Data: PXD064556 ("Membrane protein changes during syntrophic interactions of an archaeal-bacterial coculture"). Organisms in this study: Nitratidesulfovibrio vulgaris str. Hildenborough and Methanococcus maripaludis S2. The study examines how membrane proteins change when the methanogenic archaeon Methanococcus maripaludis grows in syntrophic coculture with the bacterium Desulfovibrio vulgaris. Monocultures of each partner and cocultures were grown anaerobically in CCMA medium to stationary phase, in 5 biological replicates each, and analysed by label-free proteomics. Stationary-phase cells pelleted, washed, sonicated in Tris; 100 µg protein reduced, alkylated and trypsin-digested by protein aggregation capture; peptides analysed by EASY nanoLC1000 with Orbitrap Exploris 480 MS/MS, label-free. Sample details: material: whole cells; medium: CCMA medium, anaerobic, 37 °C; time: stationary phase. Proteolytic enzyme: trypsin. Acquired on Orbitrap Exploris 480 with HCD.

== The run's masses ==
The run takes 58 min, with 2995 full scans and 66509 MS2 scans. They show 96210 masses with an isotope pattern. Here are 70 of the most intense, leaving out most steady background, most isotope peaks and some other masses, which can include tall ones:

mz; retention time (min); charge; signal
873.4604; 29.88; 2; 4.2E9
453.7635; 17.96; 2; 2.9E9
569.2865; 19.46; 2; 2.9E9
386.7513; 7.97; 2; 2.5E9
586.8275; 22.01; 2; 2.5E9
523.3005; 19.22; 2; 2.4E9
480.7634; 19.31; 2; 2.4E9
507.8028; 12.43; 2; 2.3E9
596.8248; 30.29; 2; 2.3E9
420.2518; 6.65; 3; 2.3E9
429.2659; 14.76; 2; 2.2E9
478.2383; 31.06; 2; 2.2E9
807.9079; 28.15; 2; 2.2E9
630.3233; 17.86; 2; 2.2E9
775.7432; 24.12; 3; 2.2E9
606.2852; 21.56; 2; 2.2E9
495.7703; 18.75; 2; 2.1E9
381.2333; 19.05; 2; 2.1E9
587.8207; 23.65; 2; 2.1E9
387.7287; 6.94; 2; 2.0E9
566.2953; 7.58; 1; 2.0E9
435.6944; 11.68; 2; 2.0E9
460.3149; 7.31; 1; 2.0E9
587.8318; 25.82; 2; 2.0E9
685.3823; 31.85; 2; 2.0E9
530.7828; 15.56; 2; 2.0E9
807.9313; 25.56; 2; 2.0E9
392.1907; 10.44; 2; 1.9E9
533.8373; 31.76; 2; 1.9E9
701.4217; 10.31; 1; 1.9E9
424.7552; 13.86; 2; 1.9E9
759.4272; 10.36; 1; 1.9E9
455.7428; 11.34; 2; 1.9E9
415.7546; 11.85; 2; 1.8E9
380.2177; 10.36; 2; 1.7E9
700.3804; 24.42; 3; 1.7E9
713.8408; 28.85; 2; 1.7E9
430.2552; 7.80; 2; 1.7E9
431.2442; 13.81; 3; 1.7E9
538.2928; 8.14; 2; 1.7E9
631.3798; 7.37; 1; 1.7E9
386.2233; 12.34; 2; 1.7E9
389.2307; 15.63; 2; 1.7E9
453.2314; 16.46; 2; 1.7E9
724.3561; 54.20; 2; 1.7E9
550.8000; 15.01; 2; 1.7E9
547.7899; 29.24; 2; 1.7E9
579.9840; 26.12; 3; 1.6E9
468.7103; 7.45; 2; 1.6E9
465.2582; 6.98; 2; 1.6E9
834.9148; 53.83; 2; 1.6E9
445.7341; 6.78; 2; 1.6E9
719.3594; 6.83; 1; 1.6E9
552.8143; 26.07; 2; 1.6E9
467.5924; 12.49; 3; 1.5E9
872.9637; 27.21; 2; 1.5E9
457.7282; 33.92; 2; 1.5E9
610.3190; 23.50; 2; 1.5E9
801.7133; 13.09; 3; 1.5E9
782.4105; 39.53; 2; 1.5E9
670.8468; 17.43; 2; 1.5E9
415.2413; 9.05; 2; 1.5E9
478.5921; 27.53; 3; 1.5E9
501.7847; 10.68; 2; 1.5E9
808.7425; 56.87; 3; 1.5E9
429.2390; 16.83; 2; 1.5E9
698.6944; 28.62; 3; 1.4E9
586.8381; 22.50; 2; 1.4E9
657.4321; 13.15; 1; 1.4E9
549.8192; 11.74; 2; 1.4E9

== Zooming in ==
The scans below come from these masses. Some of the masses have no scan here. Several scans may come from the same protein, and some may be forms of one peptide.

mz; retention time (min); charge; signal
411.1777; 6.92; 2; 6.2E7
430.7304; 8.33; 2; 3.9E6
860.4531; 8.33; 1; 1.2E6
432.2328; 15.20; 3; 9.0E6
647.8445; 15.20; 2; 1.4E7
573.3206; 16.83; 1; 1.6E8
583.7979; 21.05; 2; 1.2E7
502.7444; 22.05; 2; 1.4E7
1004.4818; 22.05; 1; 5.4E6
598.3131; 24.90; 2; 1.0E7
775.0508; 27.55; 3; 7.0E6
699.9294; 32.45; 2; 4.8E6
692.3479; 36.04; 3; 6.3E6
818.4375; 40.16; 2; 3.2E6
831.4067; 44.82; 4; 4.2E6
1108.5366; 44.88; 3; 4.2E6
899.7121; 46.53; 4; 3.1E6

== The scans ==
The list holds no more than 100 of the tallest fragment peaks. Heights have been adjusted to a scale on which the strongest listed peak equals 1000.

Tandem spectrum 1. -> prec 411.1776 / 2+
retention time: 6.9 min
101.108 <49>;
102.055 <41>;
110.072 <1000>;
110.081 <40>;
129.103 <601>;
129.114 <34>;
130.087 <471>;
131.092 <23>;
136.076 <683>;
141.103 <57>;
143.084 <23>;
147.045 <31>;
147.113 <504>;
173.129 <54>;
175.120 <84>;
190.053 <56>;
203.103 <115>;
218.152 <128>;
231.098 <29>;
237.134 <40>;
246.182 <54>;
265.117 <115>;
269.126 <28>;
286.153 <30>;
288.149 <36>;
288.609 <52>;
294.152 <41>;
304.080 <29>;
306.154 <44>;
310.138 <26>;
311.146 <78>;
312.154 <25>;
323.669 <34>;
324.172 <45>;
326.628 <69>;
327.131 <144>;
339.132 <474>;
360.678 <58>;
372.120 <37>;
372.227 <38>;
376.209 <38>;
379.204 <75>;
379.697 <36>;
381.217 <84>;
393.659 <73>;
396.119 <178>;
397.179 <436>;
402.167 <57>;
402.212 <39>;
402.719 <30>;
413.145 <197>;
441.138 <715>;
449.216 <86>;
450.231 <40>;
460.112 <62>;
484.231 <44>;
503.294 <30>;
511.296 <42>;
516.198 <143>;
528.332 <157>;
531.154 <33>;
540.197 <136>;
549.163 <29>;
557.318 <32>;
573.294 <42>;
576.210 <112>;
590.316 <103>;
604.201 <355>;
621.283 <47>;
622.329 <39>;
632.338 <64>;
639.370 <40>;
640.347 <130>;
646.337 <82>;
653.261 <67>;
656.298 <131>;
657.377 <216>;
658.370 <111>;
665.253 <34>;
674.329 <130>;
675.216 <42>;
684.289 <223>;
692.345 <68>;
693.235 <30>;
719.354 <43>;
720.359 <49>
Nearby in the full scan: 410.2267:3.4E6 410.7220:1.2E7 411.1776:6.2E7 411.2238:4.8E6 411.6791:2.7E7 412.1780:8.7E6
Assignments: -
Likeliest peptide: unknown

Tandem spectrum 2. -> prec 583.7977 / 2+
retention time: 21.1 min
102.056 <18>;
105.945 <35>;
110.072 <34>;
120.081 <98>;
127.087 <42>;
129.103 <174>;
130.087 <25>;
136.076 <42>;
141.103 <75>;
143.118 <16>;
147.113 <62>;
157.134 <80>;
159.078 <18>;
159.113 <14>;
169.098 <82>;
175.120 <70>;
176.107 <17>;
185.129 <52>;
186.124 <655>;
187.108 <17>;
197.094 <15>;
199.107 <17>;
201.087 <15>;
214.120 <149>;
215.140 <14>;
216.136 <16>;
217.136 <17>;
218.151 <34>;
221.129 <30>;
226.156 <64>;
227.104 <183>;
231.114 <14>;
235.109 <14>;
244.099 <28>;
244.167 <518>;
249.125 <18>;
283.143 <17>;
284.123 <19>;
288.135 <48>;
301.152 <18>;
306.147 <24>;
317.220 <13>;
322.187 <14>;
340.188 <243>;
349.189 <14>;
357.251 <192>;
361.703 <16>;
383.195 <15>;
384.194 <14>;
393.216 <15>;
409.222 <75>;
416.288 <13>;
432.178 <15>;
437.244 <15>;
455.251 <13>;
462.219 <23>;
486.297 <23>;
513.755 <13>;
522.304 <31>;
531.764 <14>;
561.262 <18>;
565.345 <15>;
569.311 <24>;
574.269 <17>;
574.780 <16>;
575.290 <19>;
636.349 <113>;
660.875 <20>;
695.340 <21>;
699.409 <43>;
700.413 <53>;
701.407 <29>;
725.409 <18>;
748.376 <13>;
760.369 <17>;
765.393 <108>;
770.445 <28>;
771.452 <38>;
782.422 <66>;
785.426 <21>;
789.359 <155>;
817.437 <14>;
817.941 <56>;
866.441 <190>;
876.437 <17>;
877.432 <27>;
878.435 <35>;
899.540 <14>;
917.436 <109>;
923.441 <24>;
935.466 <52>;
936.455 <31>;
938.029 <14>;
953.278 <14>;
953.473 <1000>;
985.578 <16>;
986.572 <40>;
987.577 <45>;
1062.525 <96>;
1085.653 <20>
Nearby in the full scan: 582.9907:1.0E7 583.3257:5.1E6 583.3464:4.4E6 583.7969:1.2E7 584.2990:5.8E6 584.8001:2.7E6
Assignments:
175.12  y1 +R
322.19  y2 +F
409.22  y3 +S
522.30  y4 +I
636.35  y5 +N
765.39  y6 +E
383.20  y6++
866.44  y7 +T
953.47  y8 +S
214.12  b2 +NV
301.15  b3 +S
935.47  y8-H2O
936.46  y8-NH3
197.09  b2-NH3
283.14  b3-H2O
284.12  b3-NH3
384.19  b4-H2O
186.12  a2
159.11  int. VS-CO
169.10  int. VS-H2O
187.11  int. VS
235.11  int. SF
432.18  int. STEN
102.06  imm. E
120.08  imm. F
Likeliest peptide: NVSTENISFR - secure, 99%
Source protein: Uracil phosphoribosyltransferase (upp, Q6LZE9, Methanococcus maripaludis)
Probable second peptide in the scan: LANESFVSKAPADVVAK/3 at m/z 582.66, with y1 147.11, b2 185.13, y2 218.15, y3 317.22, y4 416.29, y7 699.41, y8 770.45, y10 985.58

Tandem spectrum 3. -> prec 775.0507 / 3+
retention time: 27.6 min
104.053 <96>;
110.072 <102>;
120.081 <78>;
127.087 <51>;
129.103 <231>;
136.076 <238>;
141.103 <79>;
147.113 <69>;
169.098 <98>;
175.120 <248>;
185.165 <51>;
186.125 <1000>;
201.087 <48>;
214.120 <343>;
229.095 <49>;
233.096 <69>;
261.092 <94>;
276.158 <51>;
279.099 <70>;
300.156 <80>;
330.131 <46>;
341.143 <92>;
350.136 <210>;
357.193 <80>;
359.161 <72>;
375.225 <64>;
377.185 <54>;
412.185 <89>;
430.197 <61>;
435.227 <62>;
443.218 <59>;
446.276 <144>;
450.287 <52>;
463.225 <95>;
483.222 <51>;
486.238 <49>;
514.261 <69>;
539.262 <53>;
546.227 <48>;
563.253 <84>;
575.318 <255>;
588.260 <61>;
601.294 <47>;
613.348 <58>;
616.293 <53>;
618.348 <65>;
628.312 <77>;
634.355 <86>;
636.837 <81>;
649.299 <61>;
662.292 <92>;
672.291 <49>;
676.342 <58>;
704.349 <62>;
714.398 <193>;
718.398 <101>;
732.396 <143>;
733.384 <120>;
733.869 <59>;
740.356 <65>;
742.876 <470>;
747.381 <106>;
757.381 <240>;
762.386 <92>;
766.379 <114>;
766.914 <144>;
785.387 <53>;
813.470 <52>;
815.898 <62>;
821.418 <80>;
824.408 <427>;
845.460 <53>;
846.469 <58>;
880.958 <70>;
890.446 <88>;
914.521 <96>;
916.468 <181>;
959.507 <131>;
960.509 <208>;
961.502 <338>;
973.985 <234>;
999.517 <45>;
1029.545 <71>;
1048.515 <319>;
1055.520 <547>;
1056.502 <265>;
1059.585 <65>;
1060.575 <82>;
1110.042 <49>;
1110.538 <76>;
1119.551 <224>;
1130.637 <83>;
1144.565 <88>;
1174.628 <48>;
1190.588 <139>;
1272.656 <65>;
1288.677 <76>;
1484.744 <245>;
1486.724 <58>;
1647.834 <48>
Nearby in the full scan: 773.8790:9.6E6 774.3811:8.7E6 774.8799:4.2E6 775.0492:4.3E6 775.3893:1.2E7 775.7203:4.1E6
Assignments:
175.12  y1 +R
450.29  y3 +FK
613.35  y4 +Y
714.40  y5 +T
813.47  y6 +V
914.52  y7 +T
1029.55  y8 +D
1144.57  y9 +D
1272.66  y10 +K
636.84  y10++
1484.74  y12 +PD
742.88  y12++
1647.83  y13 +Y
824.41  y13++
880.96  y14++ +I
916.47  y15++ +A
973.99  y16++ +D
1055.52  y17++ +Y
214.12  b2 +NV
377.19  b3 +Y
563.25  b5 +DA
676.34  b6 +I
628.31  y10-NH3++
733.87  y12-H2O++
815.90  y13-NH3++
546.23  b5-NH3
186.13  a2
279.10  int. YD
300.16  int. DAI
350.14  int. YDA
463.23  int. YDAI
672.29  int. PDKDDT
120.08  imm. F
136.08  imm. Y
Likeliest peptide: NVYDAIYPDKDDTVTYFKR - secure, 99%
Source protein: Uncharacterized protein (MMP0718, Q6LZB1, Methanococcus maripaludis)
Probable second peptide in the scan: EASAAASAQLEDMVR/2 at m/z 774.87, with b2 201.09, b4 359.16, b5 430.20, y5 649.30, y6 762.39, y7 890.45, y9 1048.52, y10 1119.55, y11 1190.59

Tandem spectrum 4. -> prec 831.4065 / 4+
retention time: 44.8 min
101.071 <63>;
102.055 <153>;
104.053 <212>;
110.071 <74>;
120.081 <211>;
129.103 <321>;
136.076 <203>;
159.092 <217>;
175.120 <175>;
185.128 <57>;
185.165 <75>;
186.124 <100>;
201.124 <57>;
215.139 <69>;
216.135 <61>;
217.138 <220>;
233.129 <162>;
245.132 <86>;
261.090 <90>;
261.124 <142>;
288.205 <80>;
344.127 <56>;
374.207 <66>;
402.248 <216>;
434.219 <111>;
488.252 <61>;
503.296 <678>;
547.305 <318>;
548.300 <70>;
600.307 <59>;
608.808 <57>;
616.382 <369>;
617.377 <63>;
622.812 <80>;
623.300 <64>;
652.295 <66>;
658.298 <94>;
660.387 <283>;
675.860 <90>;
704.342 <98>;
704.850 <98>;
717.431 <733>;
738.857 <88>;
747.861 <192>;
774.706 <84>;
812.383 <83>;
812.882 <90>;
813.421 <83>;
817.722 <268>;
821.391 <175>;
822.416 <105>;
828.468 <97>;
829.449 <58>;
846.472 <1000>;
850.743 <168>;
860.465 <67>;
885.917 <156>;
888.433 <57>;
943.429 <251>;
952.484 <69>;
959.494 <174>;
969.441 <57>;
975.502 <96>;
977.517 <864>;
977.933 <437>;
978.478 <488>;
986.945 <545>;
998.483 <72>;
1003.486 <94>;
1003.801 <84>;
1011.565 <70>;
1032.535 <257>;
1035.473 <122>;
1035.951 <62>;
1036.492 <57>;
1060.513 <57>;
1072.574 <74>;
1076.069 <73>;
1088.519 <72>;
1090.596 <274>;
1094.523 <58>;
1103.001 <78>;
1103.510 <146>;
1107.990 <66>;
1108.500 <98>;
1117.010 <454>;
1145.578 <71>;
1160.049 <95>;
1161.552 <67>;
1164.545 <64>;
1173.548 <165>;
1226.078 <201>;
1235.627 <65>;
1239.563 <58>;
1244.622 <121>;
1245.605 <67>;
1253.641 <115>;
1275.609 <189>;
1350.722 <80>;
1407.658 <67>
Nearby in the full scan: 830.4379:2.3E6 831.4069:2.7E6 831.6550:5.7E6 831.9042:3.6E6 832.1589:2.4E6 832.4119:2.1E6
Assignments:
175.12  y1 +R
288.21  y2 +L
402.25  y3 +N
503.30  y4 +T
616.38  y5 +L
717.43  y6 +T
846.47  y7 +E
977.52  y8 +M
1090.60  y9 +L
1350.72  y11 +PY
675.86  y11++
1275.61  y21++
245.13  b2 +MI
488.25  b4 +KD
959.49  b7 +ERW
1088.52  b8 +E
1244.62  b10 +GV
622.81  b10++
704.34  b11++ +Y
747.86  b12++ +S
821.39  b13++ +F
885.92  b14++ +E
943.43  b15++ +D
986.95  b16++ +S
658.30  b16+++
1035.47  b17++ +P
1117.01  b18++ +Y
1173.55  b19++ +L
828.47  y7-H2O
829.45  y7-NH3
1072.57  y9-H2O
738.86  b12-H2O++
812.38  b13-H2O++
812.88  b13-NH3++
977.93  b16-H2O++
1107.99  b18-H2O++
1108.50  b18-NH3++
1164.55  b19-H2O++
217.14  a2
215.14  int. TL
233.13  int. PY-CO
261.09  int. ME
261.12  int. PY
374.21  int. PYL
102.06  imm. E
104.05  imm. M
120.08  imm. F
136.08  imm. Y
159.09  imm. W
704.85  b11++ iso1
Likeliest peptide: MIKDERWEGVYSFEDSPYLMETLTNLR - secure, 99%
Source protein: Uracil phosphoribosyltransferase (upp, Q6LZE9, Methanococcus maripaludis)

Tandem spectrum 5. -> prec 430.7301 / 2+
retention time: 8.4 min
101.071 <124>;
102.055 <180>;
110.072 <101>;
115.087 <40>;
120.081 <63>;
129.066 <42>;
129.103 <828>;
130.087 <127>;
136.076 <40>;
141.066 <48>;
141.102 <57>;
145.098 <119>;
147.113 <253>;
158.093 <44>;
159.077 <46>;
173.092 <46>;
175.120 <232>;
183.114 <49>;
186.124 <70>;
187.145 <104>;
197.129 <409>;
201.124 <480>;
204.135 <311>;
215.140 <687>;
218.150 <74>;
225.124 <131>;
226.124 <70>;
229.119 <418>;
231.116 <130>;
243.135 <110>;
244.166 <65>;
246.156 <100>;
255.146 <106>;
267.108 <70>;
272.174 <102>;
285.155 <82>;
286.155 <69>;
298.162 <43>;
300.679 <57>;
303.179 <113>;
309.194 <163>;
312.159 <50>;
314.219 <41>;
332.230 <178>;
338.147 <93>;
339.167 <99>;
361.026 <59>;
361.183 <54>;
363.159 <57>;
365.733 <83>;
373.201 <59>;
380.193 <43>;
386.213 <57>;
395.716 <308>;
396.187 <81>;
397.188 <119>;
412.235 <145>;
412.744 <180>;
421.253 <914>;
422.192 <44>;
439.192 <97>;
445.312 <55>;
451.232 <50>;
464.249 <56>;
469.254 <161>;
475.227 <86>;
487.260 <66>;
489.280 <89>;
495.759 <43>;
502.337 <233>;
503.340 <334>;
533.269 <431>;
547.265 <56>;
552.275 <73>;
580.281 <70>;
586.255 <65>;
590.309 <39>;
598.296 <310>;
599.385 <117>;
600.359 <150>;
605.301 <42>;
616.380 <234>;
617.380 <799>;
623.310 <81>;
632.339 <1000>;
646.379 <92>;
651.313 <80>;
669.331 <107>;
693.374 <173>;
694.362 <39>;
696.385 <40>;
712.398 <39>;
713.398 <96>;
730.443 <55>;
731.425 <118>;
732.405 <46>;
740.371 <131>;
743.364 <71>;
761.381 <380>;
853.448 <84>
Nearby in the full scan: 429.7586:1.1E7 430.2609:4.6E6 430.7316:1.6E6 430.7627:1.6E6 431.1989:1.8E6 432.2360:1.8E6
Assignments:
175.12  y1 +R
303.18  y2 +Q
533.27  y4 +TE
632.34  y5 +V
761.38  y6 +E
229.12  b2 +VE
158.09  y1-NH3
286.16  y2-NH3
743.36  y6-H2O
201.12  a2
101.07  imm. Q
102.06  imm. E
Likeliest peptide: VEVTEQR - secure, 98%
Source protein: Uncharacterized protein (MMP0718, Q6LZB1, Methanococcus maripaludis)

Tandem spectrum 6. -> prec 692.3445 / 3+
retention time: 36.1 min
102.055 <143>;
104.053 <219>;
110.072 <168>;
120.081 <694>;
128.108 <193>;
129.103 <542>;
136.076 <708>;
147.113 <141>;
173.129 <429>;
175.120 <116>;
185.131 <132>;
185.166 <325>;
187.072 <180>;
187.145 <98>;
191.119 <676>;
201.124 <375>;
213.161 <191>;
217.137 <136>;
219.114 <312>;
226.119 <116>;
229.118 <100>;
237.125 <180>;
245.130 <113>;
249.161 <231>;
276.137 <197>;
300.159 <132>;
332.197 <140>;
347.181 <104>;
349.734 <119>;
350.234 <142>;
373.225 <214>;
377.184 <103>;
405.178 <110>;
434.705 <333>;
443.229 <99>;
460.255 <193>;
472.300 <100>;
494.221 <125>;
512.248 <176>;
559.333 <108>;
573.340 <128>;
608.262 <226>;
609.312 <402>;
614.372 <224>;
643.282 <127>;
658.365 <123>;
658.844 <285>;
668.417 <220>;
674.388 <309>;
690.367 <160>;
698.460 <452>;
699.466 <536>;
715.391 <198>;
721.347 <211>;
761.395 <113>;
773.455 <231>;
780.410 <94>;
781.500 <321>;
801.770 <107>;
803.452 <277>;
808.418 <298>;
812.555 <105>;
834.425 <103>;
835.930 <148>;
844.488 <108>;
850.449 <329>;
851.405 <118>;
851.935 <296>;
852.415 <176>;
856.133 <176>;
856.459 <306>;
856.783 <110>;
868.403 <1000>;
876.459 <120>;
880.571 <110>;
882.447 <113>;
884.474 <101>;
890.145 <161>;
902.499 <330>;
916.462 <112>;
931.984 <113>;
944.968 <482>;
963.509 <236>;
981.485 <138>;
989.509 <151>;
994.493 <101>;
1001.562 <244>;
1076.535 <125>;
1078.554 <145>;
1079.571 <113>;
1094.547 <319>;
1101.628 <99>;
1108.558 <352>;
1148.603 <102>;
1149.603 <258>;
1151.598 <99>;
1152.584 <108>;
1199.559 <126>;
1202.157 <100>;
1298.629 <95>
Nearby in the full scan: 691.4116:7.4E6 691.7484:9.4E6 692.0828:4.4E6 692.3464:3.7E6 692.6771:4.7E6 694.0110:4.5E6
Assignments:
512.25  y4
643.28  y5 +M
868.40  y7 +PQ
434.71  y7++
981.49  y8 +L
1199.56  y10 +SM
1298.63  y11 +V
835.93  y14++ +PFK
219.11  b2 +AF
276.14  b3 +G
405.18  b4 +E
876.46  b8
1094.55  b10 +SM
1076.54  b10-H2O
191.12  a2
377.18  a4
373.23  int. PFK
494.22  int. PQMH
608.26  int. PQMHN
690.37  int. PFKVSM
721.35  int. PQMHNL
102.06  imm. E
104.05  imm. M
110.07  imm. H
120.08  imm. F
Likeliest peptide: AFGEPFKVSMLPQMHNLE - secure, 99%
Source protein: Uracil phosphoribosyltransferase (upp, Q6LZE9, Methanococcus maripaludis)

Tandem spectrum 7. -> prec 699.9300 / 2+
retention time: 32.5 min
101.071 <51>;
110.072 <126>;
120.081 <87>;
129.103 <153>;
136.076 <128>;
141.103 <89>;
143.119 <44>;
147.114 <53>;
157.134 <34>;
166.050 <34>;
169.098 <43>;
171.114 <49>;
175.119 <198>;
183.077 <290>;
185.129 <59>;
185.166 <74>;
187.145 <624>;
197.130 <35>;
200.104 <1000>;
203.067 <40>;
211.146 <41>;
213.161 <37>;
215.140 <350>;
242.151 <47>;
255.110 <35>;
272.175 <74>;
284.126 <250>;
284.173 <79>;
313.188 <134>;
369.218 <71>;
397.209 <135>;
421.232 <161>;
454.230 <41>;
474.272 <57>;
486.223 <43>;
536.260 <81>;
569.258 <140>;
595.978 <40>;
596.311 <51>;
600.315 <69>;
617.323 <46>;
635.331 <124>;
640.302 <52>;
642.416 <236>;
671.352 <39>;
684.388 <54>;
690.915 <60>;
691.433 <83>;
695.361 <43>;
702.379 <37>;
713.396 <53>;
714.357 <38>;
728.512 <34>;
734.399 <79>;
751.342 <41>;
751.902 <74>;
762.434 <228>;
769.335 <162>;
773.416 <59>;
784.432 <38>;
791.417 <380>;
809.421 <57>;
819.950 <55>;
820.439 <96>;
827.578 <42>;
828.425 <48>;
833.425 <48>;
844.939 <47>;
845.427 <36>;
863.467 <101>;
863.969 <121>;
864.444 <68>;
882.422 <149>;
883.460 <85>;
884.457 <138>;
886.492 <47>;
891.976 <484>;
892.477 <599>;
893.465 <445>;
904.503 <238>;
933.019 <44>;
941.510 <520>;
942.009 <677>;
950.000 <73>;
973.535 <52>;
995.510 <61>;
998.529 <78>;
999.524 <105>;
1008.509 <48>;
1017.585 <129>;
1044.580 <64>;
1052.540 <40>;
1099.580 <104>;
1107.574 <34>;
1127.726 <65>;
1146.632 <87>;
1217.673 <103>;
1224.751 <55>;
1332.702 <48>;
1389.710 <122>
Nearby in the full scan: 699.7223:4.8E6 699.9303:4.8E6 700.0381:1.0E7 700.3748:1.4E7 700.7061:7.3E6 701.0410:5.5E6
Assignments:
175.12  y1 +R
728.51  y6
827.58  y7 +V
1127.73  y10 +SNV
642.42  y11++ +R
671.35  b6
784.43  b7 +I
1224.75  b11
255.11  b2-NH3
690.92  precursor-H2O++
Likeliest peptide: DRSNVVIITILR - probable, 90%
Source protein: Uracil phosphoribosyltransferase (upp, Q6LZE9, Methanococcus maripaludis)
Probable second peptide in the scan: AQLPADLGDAEILGVVDHHK/3 at m/z 700.04, with y1 147.11, b2 200.10, y2 284.17, b3 313.19, y3 421.23, y4 536.26, b6 596.31, y5 635.33, y6 734.40, y7 791.42, y8 904.50, y9 1017.59, y10 1146.63, y11 1217.67, y12 1332.70

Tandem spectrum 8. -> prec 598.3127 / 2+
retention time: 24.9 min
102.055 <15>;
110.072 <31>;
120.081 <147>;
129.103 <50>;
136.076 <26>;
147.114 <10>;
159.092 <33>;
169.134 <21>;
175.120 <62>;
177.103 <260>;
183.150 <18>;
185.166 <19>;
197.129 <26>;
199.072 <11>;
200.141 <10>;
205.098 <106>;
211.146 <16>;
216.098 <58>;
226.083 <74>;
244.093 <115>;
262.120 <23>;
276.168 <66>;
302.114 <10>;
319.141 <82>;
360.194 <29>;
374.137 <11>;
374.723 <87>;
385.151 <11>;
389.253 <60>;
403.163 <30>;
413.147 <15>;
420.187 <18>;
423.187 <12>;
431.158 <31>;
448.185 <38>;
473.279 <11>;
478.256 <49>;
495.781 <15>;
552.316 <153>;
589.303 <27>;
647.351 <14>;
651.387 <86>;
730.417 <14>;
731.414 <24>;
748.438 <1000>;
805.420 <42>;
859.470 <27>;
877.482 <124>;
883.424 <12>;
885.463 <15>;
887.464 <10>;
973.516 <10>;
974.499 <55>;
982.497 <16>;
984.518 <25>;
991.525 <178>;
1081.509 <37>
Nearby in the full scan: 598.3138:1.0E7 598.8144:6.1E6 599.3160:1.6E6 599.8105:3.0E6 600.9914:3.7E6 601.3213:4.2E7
Assignments:
175.12  y1 +R
276.17  y2 +T
389.25  y3 +I
552.32  y4 +Y
651.39  y5 +V
748.44  y6 +P
374.72  y6++
877.48  y7 +E
991.53  y8 +N
205.10  b2 +GF
319.14  b3 +N
448.19  b4 +E
731.41  y6-NH3
859.47  y7-H2O
973.52  y8-H2O
974.50  y8-NH3
302.11  b3-NH3
431.16  b4-NH3
177.10  a2
420.19  a4
589.30  precursor-H2O++
169.13  int. PV-CO
197.13  int. PV
216.10  int. NE-CO
226.08  int. NE-H2O
244.09  int. NE
262.12  int. FN
360.19  int. PVY
473.28  int. PVYI
102.06  imm. E
120.08  imm. F
136.08  imm. Y
Likeliest peptide: GFNEPVYITR - secure, 99%
Source protein: Uncharacterized protein (MMP0718, Q6LZB1, Methanococcus maripaludis)

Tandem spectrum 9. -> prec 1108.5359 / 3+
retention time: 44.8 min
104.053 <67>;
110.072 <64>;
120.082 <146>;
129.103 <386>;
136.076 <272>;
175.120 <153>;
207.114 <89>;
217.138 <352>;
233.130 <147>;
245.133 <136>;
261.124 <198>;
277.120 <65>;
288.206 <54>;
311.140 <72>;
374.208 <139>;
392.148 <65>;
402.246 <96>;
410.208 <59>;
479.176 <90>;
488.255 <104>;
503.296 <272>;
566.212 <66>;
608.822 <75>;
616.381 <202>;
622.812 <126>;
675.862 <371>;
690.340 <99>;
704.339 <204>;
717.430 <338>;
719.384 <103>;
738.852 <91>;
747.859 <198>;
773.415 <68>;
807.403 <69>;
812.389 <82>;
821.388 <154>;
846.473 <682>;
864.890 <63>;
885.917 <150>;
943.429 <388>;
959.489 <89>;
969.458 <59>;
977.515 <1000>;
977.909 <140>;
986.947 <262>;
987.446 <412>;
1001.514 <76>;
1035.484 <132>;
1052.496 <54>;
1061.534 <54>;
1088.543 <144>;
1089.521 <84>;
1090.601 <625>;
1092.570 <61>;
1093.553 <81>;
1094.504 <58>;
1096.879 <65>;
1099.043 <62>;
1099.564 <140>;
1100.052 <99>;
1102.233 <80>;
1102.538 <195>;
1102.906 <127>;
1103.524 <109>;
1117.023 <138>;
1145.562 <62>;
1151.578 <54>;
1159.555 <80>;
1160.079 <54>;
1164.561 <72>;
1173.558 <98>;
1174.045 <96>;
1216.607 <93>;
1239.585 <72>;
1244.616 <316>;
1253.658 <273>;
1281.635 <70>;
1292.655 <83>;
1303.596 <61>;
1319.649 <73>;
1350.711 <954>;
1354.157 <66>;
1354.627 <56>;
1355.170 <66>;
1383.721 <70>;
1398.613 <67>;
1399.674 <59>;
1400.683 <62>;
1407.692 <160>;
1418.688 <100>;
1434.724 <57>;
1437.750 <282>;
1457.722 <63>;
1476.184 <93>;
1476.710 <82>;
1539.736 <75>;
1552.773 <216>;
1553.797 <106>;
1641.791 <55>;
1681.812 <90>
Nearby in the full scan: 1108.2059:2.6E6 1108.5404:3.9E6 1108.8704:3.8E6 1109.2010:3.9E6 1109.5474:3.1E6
Assignments:
175.12  y1 +R
288.21  y2 +L
402.25  y3 +N
503.30  y4 +T
616.38  y5 +L
717.43  y6 +T
846.47  y7 +E
977.52  y8 +M
1090.60  y9 +L
1253.66  y10 +Y
1350.71  y11 +P
675.86  y11++
1437.75  y12 +S
719.38  y12++
1552.77  y13 +D
1681.81  y14 +E
1089.52  y18++
1539.74  y25++
245.13  b2 +MI
488.26  b4 +KD
959.49  b7 +ERW
1145.56  b9 +EG
1244.62  b10 +V
622.81  b10++
1407.69  b11 +Y
704.34  b11++
747.86  b12++ +S
1641.79  b13 +F
821.39  b13++
885.92  b14++ +E
943.43  b15++ +D
986.95  b16++ +S
1035.48  b17++ +P
1173.56  b19++ +YL
1303.60  b21++ +ME
1174.05  y20-NH3++
1476.71  b12-H2O
738.85  b12-H2O++
812.39  b13-H2O++
217.14  a2
1102.54  precursor-NH3+++
233.13  int. PY-CO
261.12  int. PY
277.12  int. FE
374.21  int. PYL
392.15  int. FED
479.18  int. SFED
104.05  imm. M
120.08  imm. F
136.08  imm. Y
987.45  b16++ iso1
Likeliest peptide: MIKDERWEGVYSFEDSPYLMETLTNLR selected as M+1 - probable, 90%
Source protein: Uracil phosphoribosyltransferase (upp, Q6LZE9, Methanococcus maripaludis)

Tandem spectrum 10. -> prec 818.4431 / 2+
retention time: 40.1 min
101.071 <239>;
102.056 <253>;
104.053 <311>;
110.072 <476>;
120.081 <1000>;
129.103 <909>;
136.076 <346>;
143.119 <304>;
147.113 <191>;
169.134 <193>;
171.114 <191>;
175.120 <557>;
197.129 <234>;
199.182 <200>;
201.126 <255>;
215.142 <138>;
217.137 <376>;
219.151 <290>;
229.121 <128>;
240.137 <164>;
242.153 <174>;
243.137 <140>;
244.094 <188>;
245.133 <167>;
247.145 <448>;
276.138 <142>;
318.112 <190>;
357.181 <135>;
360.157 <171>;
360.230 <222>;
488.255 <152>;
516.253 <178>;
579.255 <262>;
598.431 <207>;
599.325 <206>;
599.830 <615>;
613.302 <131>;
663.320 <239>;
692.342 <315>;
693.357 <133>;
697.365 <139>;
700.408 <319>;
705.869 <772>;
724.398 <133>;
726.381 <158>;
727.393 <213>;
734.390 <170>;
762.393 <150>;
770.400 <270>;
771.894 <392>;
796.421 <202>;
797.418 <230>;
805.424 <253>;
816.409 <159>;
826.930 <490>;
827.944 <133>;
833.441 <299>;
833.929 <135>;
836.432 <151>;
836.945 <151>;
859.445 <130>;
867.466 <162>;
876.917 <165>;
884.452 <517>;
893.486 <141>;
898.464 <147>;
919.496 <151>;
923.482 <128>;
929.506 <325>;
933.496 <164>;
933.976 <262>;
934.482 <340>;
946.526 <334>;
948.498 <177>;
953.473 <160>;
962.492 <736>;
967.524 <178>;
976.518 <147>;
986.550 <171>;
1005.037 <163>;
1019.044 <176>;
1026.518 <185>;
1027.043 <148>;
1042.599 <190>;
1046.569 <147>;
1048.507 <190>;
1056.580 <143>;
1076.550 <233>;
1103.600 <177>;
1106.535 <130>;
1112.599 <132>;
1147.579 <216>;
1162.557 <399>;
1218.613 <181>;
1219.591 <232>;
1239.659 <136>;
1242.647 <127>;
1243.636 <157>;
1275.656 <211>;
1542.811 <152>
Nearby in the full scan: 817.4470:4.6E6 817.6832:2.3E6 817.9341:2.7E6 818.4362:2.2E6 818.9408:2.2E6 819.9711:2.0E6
Assignments:
175.12  y1 +R
579.26  y5
692.34  y6 +I
805.42  y7 +I
934.48  y8 +E
1048.51  y9 +N
1162.56  y10 +N
1275.66  y11 +L
247.15  b2 +VF
360.23  b3 +L
516.25  y9-NH3++
219.15  a2
357.18  int. NEI
102.06  imm. E
104.05  imm. M
120.08  imm. F
Likeliest peptide: VFLLNNEIIGSMER selected as M+1 - secure, 99%
Source protein: Ribosomal protein S6 modification enzyme (Glutaminyl transferase) related (MMP1600, Q6LWV4, Methanococcus maripaludis)

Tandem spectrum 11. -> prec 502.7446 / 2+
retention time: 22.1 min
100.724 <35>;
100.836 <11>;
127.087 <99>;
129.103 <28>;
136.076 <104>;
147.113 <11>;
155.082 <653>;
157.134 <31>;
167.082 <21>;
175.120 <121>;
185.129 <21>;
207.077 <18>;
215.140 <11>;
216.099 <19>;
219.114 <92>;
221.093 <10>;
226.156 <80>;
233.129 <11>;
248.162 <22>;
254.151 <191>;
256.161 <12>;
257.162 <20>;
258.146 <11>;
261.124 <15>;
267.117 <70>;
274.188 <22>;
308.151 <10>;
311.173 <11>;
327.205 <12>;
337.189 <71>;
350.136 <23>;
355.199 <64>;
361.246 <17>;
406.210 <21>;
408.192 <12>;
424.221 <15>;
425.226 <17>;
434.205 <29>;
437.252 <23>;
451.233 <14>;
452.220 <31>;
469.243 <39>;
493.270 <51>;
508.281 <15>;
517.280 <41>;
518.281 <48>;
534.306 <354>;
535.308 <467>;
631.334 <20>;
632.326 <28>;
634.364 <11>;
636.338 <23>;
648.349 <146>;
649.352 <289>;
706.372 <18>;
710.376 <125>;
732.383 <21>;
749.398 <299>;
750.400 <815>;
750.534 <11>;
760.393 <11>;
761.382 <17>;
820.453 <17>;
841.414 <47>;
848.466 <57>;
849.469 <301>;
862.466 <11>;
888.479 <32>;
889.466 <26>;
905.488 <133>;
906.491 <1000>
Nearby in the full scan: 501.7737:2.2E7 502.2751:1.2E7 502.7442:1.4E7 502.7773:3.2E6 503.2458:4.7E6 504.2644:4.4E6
Assignments:
147.11  y1 +K
248.16  y2 +T
361.25  y3 +L
710.38  y6 +GYE
841.41  y7 +M
129.10  y1-H2O
267.12  a2
136.08  imm. Y
Likeliest peptide: YMGYELTK - probable, 90%
Source protein: Uracil phosphoribosyltransferase (upp, Q6LZE9, Methanococcus maripaludis)

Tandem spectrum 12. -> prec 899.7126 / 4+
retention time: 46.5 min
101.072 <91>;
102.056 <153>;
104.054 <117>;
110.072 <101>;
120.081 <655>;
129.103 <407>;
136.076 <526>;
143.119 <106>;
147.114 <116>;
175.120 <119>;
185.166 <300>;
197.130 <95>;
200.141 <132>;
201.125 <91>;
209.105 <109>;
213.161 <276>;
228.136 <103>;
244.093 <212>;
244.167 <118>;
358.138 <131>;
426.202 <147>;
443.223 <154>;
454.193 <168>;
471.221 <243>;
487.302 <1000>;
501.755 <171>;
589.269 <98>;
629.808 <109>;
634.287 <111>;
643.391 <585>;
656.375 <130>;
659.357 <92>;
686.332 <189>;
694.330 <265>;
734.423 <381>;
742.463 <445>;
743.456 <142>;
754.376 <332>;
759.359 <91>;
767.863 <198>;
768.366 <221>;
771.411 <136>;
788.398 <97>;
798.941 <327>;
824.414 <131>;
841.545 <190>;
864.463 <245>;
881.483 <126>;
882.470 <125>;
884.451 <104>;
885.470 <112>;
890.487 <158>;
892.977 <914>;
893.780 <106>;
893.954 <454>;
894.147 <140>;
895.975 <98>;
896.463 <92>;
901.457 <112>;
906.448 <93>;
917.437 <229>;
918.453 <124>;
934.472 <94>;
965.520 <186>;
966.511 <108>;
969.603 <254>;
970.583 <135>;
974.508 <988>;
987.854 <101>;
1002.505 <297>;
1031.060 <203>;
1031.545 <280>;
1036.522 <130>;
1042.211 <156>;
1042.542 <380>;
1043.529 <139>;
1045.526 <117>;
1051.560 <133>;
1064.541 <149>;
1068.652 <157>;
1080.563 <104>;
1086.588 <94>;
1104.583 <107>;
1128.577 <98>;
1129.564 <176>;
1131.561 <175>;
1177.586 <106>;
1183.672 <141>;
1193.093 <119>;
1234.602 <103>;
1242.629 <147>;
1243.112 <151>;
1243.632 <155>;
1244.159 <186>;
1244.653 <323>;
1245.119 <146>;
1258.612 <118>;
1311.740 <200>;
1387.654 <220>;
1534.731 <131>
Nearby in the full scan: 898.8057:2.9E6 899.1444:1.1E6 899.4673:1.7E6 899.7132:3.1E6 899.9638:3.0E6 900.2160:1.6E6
Assignments: -
Likeliest peptide: no reliable match

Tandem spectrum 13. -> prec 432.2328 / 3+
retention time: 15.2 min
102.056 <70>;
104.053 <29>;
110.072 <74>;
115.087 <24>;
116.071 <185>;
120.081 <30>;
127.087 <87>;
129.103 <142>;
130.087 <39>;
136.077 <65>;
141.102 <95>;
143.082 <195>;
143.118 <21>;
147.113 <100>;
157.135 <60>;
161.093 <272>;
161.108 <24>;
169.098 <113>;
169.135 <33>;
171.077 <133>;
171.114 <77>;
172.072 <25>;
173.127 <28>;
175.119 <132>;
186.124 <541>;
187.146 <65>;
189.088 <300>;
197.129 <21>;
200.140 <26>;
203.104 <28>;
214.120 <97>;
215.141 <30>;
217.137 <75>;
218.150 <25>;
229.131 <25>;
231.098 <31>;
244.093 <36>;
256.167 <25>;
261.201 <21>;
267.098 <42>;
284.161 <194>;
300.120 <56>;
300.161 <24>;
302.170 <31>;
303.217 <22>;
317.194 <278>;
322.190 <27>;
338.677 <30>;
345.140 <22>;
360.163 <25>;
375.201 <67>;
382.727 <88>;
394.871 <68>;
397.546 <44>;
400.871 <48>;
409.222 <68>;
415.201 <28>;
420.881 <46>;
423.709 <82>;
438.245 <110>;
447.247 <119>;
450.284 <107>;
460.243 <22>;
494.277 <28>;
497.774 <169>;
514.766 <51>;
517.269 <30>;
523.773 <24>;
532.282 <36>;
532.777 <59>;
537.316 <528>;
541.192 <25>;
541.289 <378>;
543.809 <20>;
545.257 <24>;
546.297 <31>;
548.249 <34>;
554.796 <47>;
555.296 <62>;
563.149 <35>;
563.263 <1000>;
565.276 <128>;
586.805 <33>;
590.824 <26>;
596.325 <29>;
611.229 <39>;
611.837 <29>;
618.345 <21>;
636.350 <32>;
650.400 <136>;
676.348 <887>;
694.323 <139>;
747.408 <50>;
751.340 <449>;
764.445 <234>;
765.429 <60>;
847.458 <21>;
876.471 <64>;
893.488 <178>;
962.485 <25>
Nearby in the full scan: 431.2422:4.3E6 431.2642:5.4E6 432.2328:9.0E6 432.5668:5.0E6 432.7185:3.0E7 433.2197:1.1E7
Relative to scan 2, this peptide measures about 128.10 Da heavier. Shared peaks include scan 2's b2. Moved by the same mass: scan 2's y1 to 303.22 (y2 here), y2 to 450.28 (y3 here), y3 to 537.32 (y4 here), y4 to 650.40 (y5 here), y5 to 764.45 (y6 here).
Assignments:
147.11  y1 +K
303.22  y2 +R
450.28  y3 +F
537.32  y4 +S
650.40  y5 +I
764.45  y6 +N
382.73  y6++
893.49  y7 +E
447.25  y7++
497.77  y8++ +T
541.29  y9++ +S
590.82  y10++ +V
214.12  b2 +NV
129.10  y1-H2O
130.09  y1-NH3
317.19  y5-NH3++
747.41  y6-NH3
876.47  y7-NH3
438.25  y7-H2O++
532.28  y9-H2O++
532.78  y9-NH3++
186.12  a2
345.14  int. TEN
102.06  imm. E
120.08  imm. F
Likeliest peptide: NVSTENISFRK - secure, 99%
Source protein: Uracil phosphoribosyltransferase (upp, Q6LZE9, Methanococcus maripaludis)

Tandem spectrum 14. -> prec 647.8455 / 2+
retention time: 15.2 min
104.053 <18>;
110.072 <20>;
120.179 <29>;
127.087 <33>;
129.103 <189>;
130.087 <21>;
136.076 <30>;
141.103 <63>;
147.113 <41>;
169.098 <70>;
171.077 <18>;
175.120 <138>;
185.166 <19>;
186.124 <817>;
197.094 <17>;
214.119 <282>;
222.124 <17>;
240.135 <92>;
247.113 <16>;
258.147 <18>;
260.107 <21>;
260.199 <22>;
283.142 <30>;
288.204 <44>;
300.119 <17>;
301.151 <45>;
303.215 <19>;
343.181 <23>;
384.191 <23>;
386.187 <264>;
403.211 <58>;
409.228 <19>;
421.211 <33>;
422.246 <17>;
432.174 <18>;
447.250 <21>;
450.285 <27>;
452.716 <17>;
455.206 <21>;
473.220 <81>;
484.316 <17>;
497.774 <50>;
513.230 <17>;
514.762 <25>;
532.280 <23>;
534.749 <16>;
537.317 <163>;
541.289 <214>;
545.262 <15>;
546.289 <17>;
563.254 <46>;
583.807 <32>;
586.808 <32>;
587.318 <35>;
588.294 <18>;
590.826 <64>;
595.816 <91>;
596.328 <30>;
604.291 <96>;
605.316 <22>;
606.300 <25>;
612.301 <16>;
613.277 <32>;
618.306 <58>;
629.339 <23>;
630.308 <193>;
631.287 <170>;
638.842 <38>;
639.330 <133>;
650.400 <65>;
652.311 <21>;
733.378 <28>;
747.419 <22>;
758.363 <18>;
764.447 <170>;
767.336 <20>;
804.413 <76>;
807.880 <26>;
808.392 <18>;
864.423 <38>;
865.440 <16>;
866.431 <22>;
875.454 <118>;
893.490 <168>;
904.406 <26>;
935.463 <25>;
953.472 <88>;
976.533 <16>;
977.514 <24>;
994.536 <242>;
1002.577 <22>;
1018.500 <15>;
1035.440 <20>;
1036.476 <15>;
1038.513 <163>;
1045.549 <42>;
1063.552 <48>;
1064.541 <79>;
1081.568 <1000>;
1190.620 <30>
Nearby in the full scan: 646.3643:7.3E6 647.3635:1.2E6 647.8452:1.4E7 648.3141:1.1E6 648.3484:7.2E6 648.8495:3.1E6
The same neutral mass as scan 13, at another charge and at about the same time. The peaks in common include scan 13's y4, y5, y6, y7, y7++, y8++, y9++ and y10++.
Assignments:
147.11  y1 +K
303.22  y2 +R
450.29  y3 +F
537.32  y4 +S
650.40  y5 +I
764.45  y6 +N
893.49  y7 +E
447.25  y7++
994.54  y8 +T
497.77  y8++
1081.57  y9 +S
541.29  y9++
590.83  y10++ +V
214.12  b2 +NV
301.15  b3 +S
758.36  b7
129.10  y1-H2O
130.09  y1-NH3
747.42  y6-NH3
976.53  y8-H2O
977.51  y8-NH3
1063.55  y9-H2O
1064.54  y9-NH3
532.28  y9-H2O++
197.09  b2-NH3
283.14  b3-H2O
384.19  b4-H2O
513.23  b5-H2O
186.12  a2
638.84  precursor-H2O++
639.33  precursor-NH3++
432.17  int. STEN
Likeliest peptide: NVSTENISFRK - secure, 99%
Source protein: Uracil phosphoribosyltransferase (upp, Q6LZE9, Methanococcus maripaludis)

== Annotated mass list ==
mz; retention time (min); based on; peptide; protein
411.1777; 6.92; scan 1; unlabelled; -
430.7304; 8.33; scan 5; VEVTEQR; Uncharacterized protein (Q6LZB1)
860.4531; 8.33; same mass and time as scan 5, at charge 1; VEVTEQR; Uncharacterized protein (Q6LZB1)
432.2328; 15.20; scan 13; NVSTENISFRK; upp
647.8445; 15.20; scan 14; NVSTENISFRK; upp
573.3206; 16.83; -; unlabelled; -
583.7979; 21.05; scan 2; NVSTENISFR; upp
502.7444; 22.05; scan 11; YMGYELTK; upp
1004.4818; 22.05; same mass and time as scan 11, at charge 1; YMGYELTK; upp
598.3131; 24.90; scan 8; GFNEPVYITR; Uncharacterized protein (Q6LZB1)
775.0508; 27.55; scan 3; NVYDAIYPDKDDTVTYFKR; Uncharacterized protein (Q6LZB1)
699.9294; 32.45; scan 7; DRSNVVIITILR; upp
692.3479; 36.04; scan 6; AFGEPFKVSMLPQMHNLE; upp
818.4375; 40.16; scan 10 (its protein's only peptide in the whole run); VFLLNNEIIGSMER selected as M+1; Ribosomal protein S6 modification enzyme (Glutaminyl transferase) related (Q6LWV4) (rests on one peptide)
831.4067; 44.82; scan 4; MIKDERWEGVYSFEDSPYLMETLTNLR; upp
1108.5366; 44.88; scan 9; MIKDERWEGVYSFEDSPYLMETLTNLR selected as M+1; upp
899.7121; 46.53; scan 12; unlabelled; -

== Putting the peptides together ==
- Scans 2, 4, 6, 7, 9, 11, 13 and 14: 6 peptides of Uracil phosphoribosyltransferase (upp, Q6LZE9, Methanococcus maripaludis). These scans cover residues 1-38, 46-53, 76-87 and 214-231 of its 231 residues.
- Scans 3, 5 and 8: 3 peptides of Uncharacterized protein (MMP0718, Q6LZB1, Methanococcus maripaludis). These scans cover residues 35-63 and 73-79 of its 116 residues.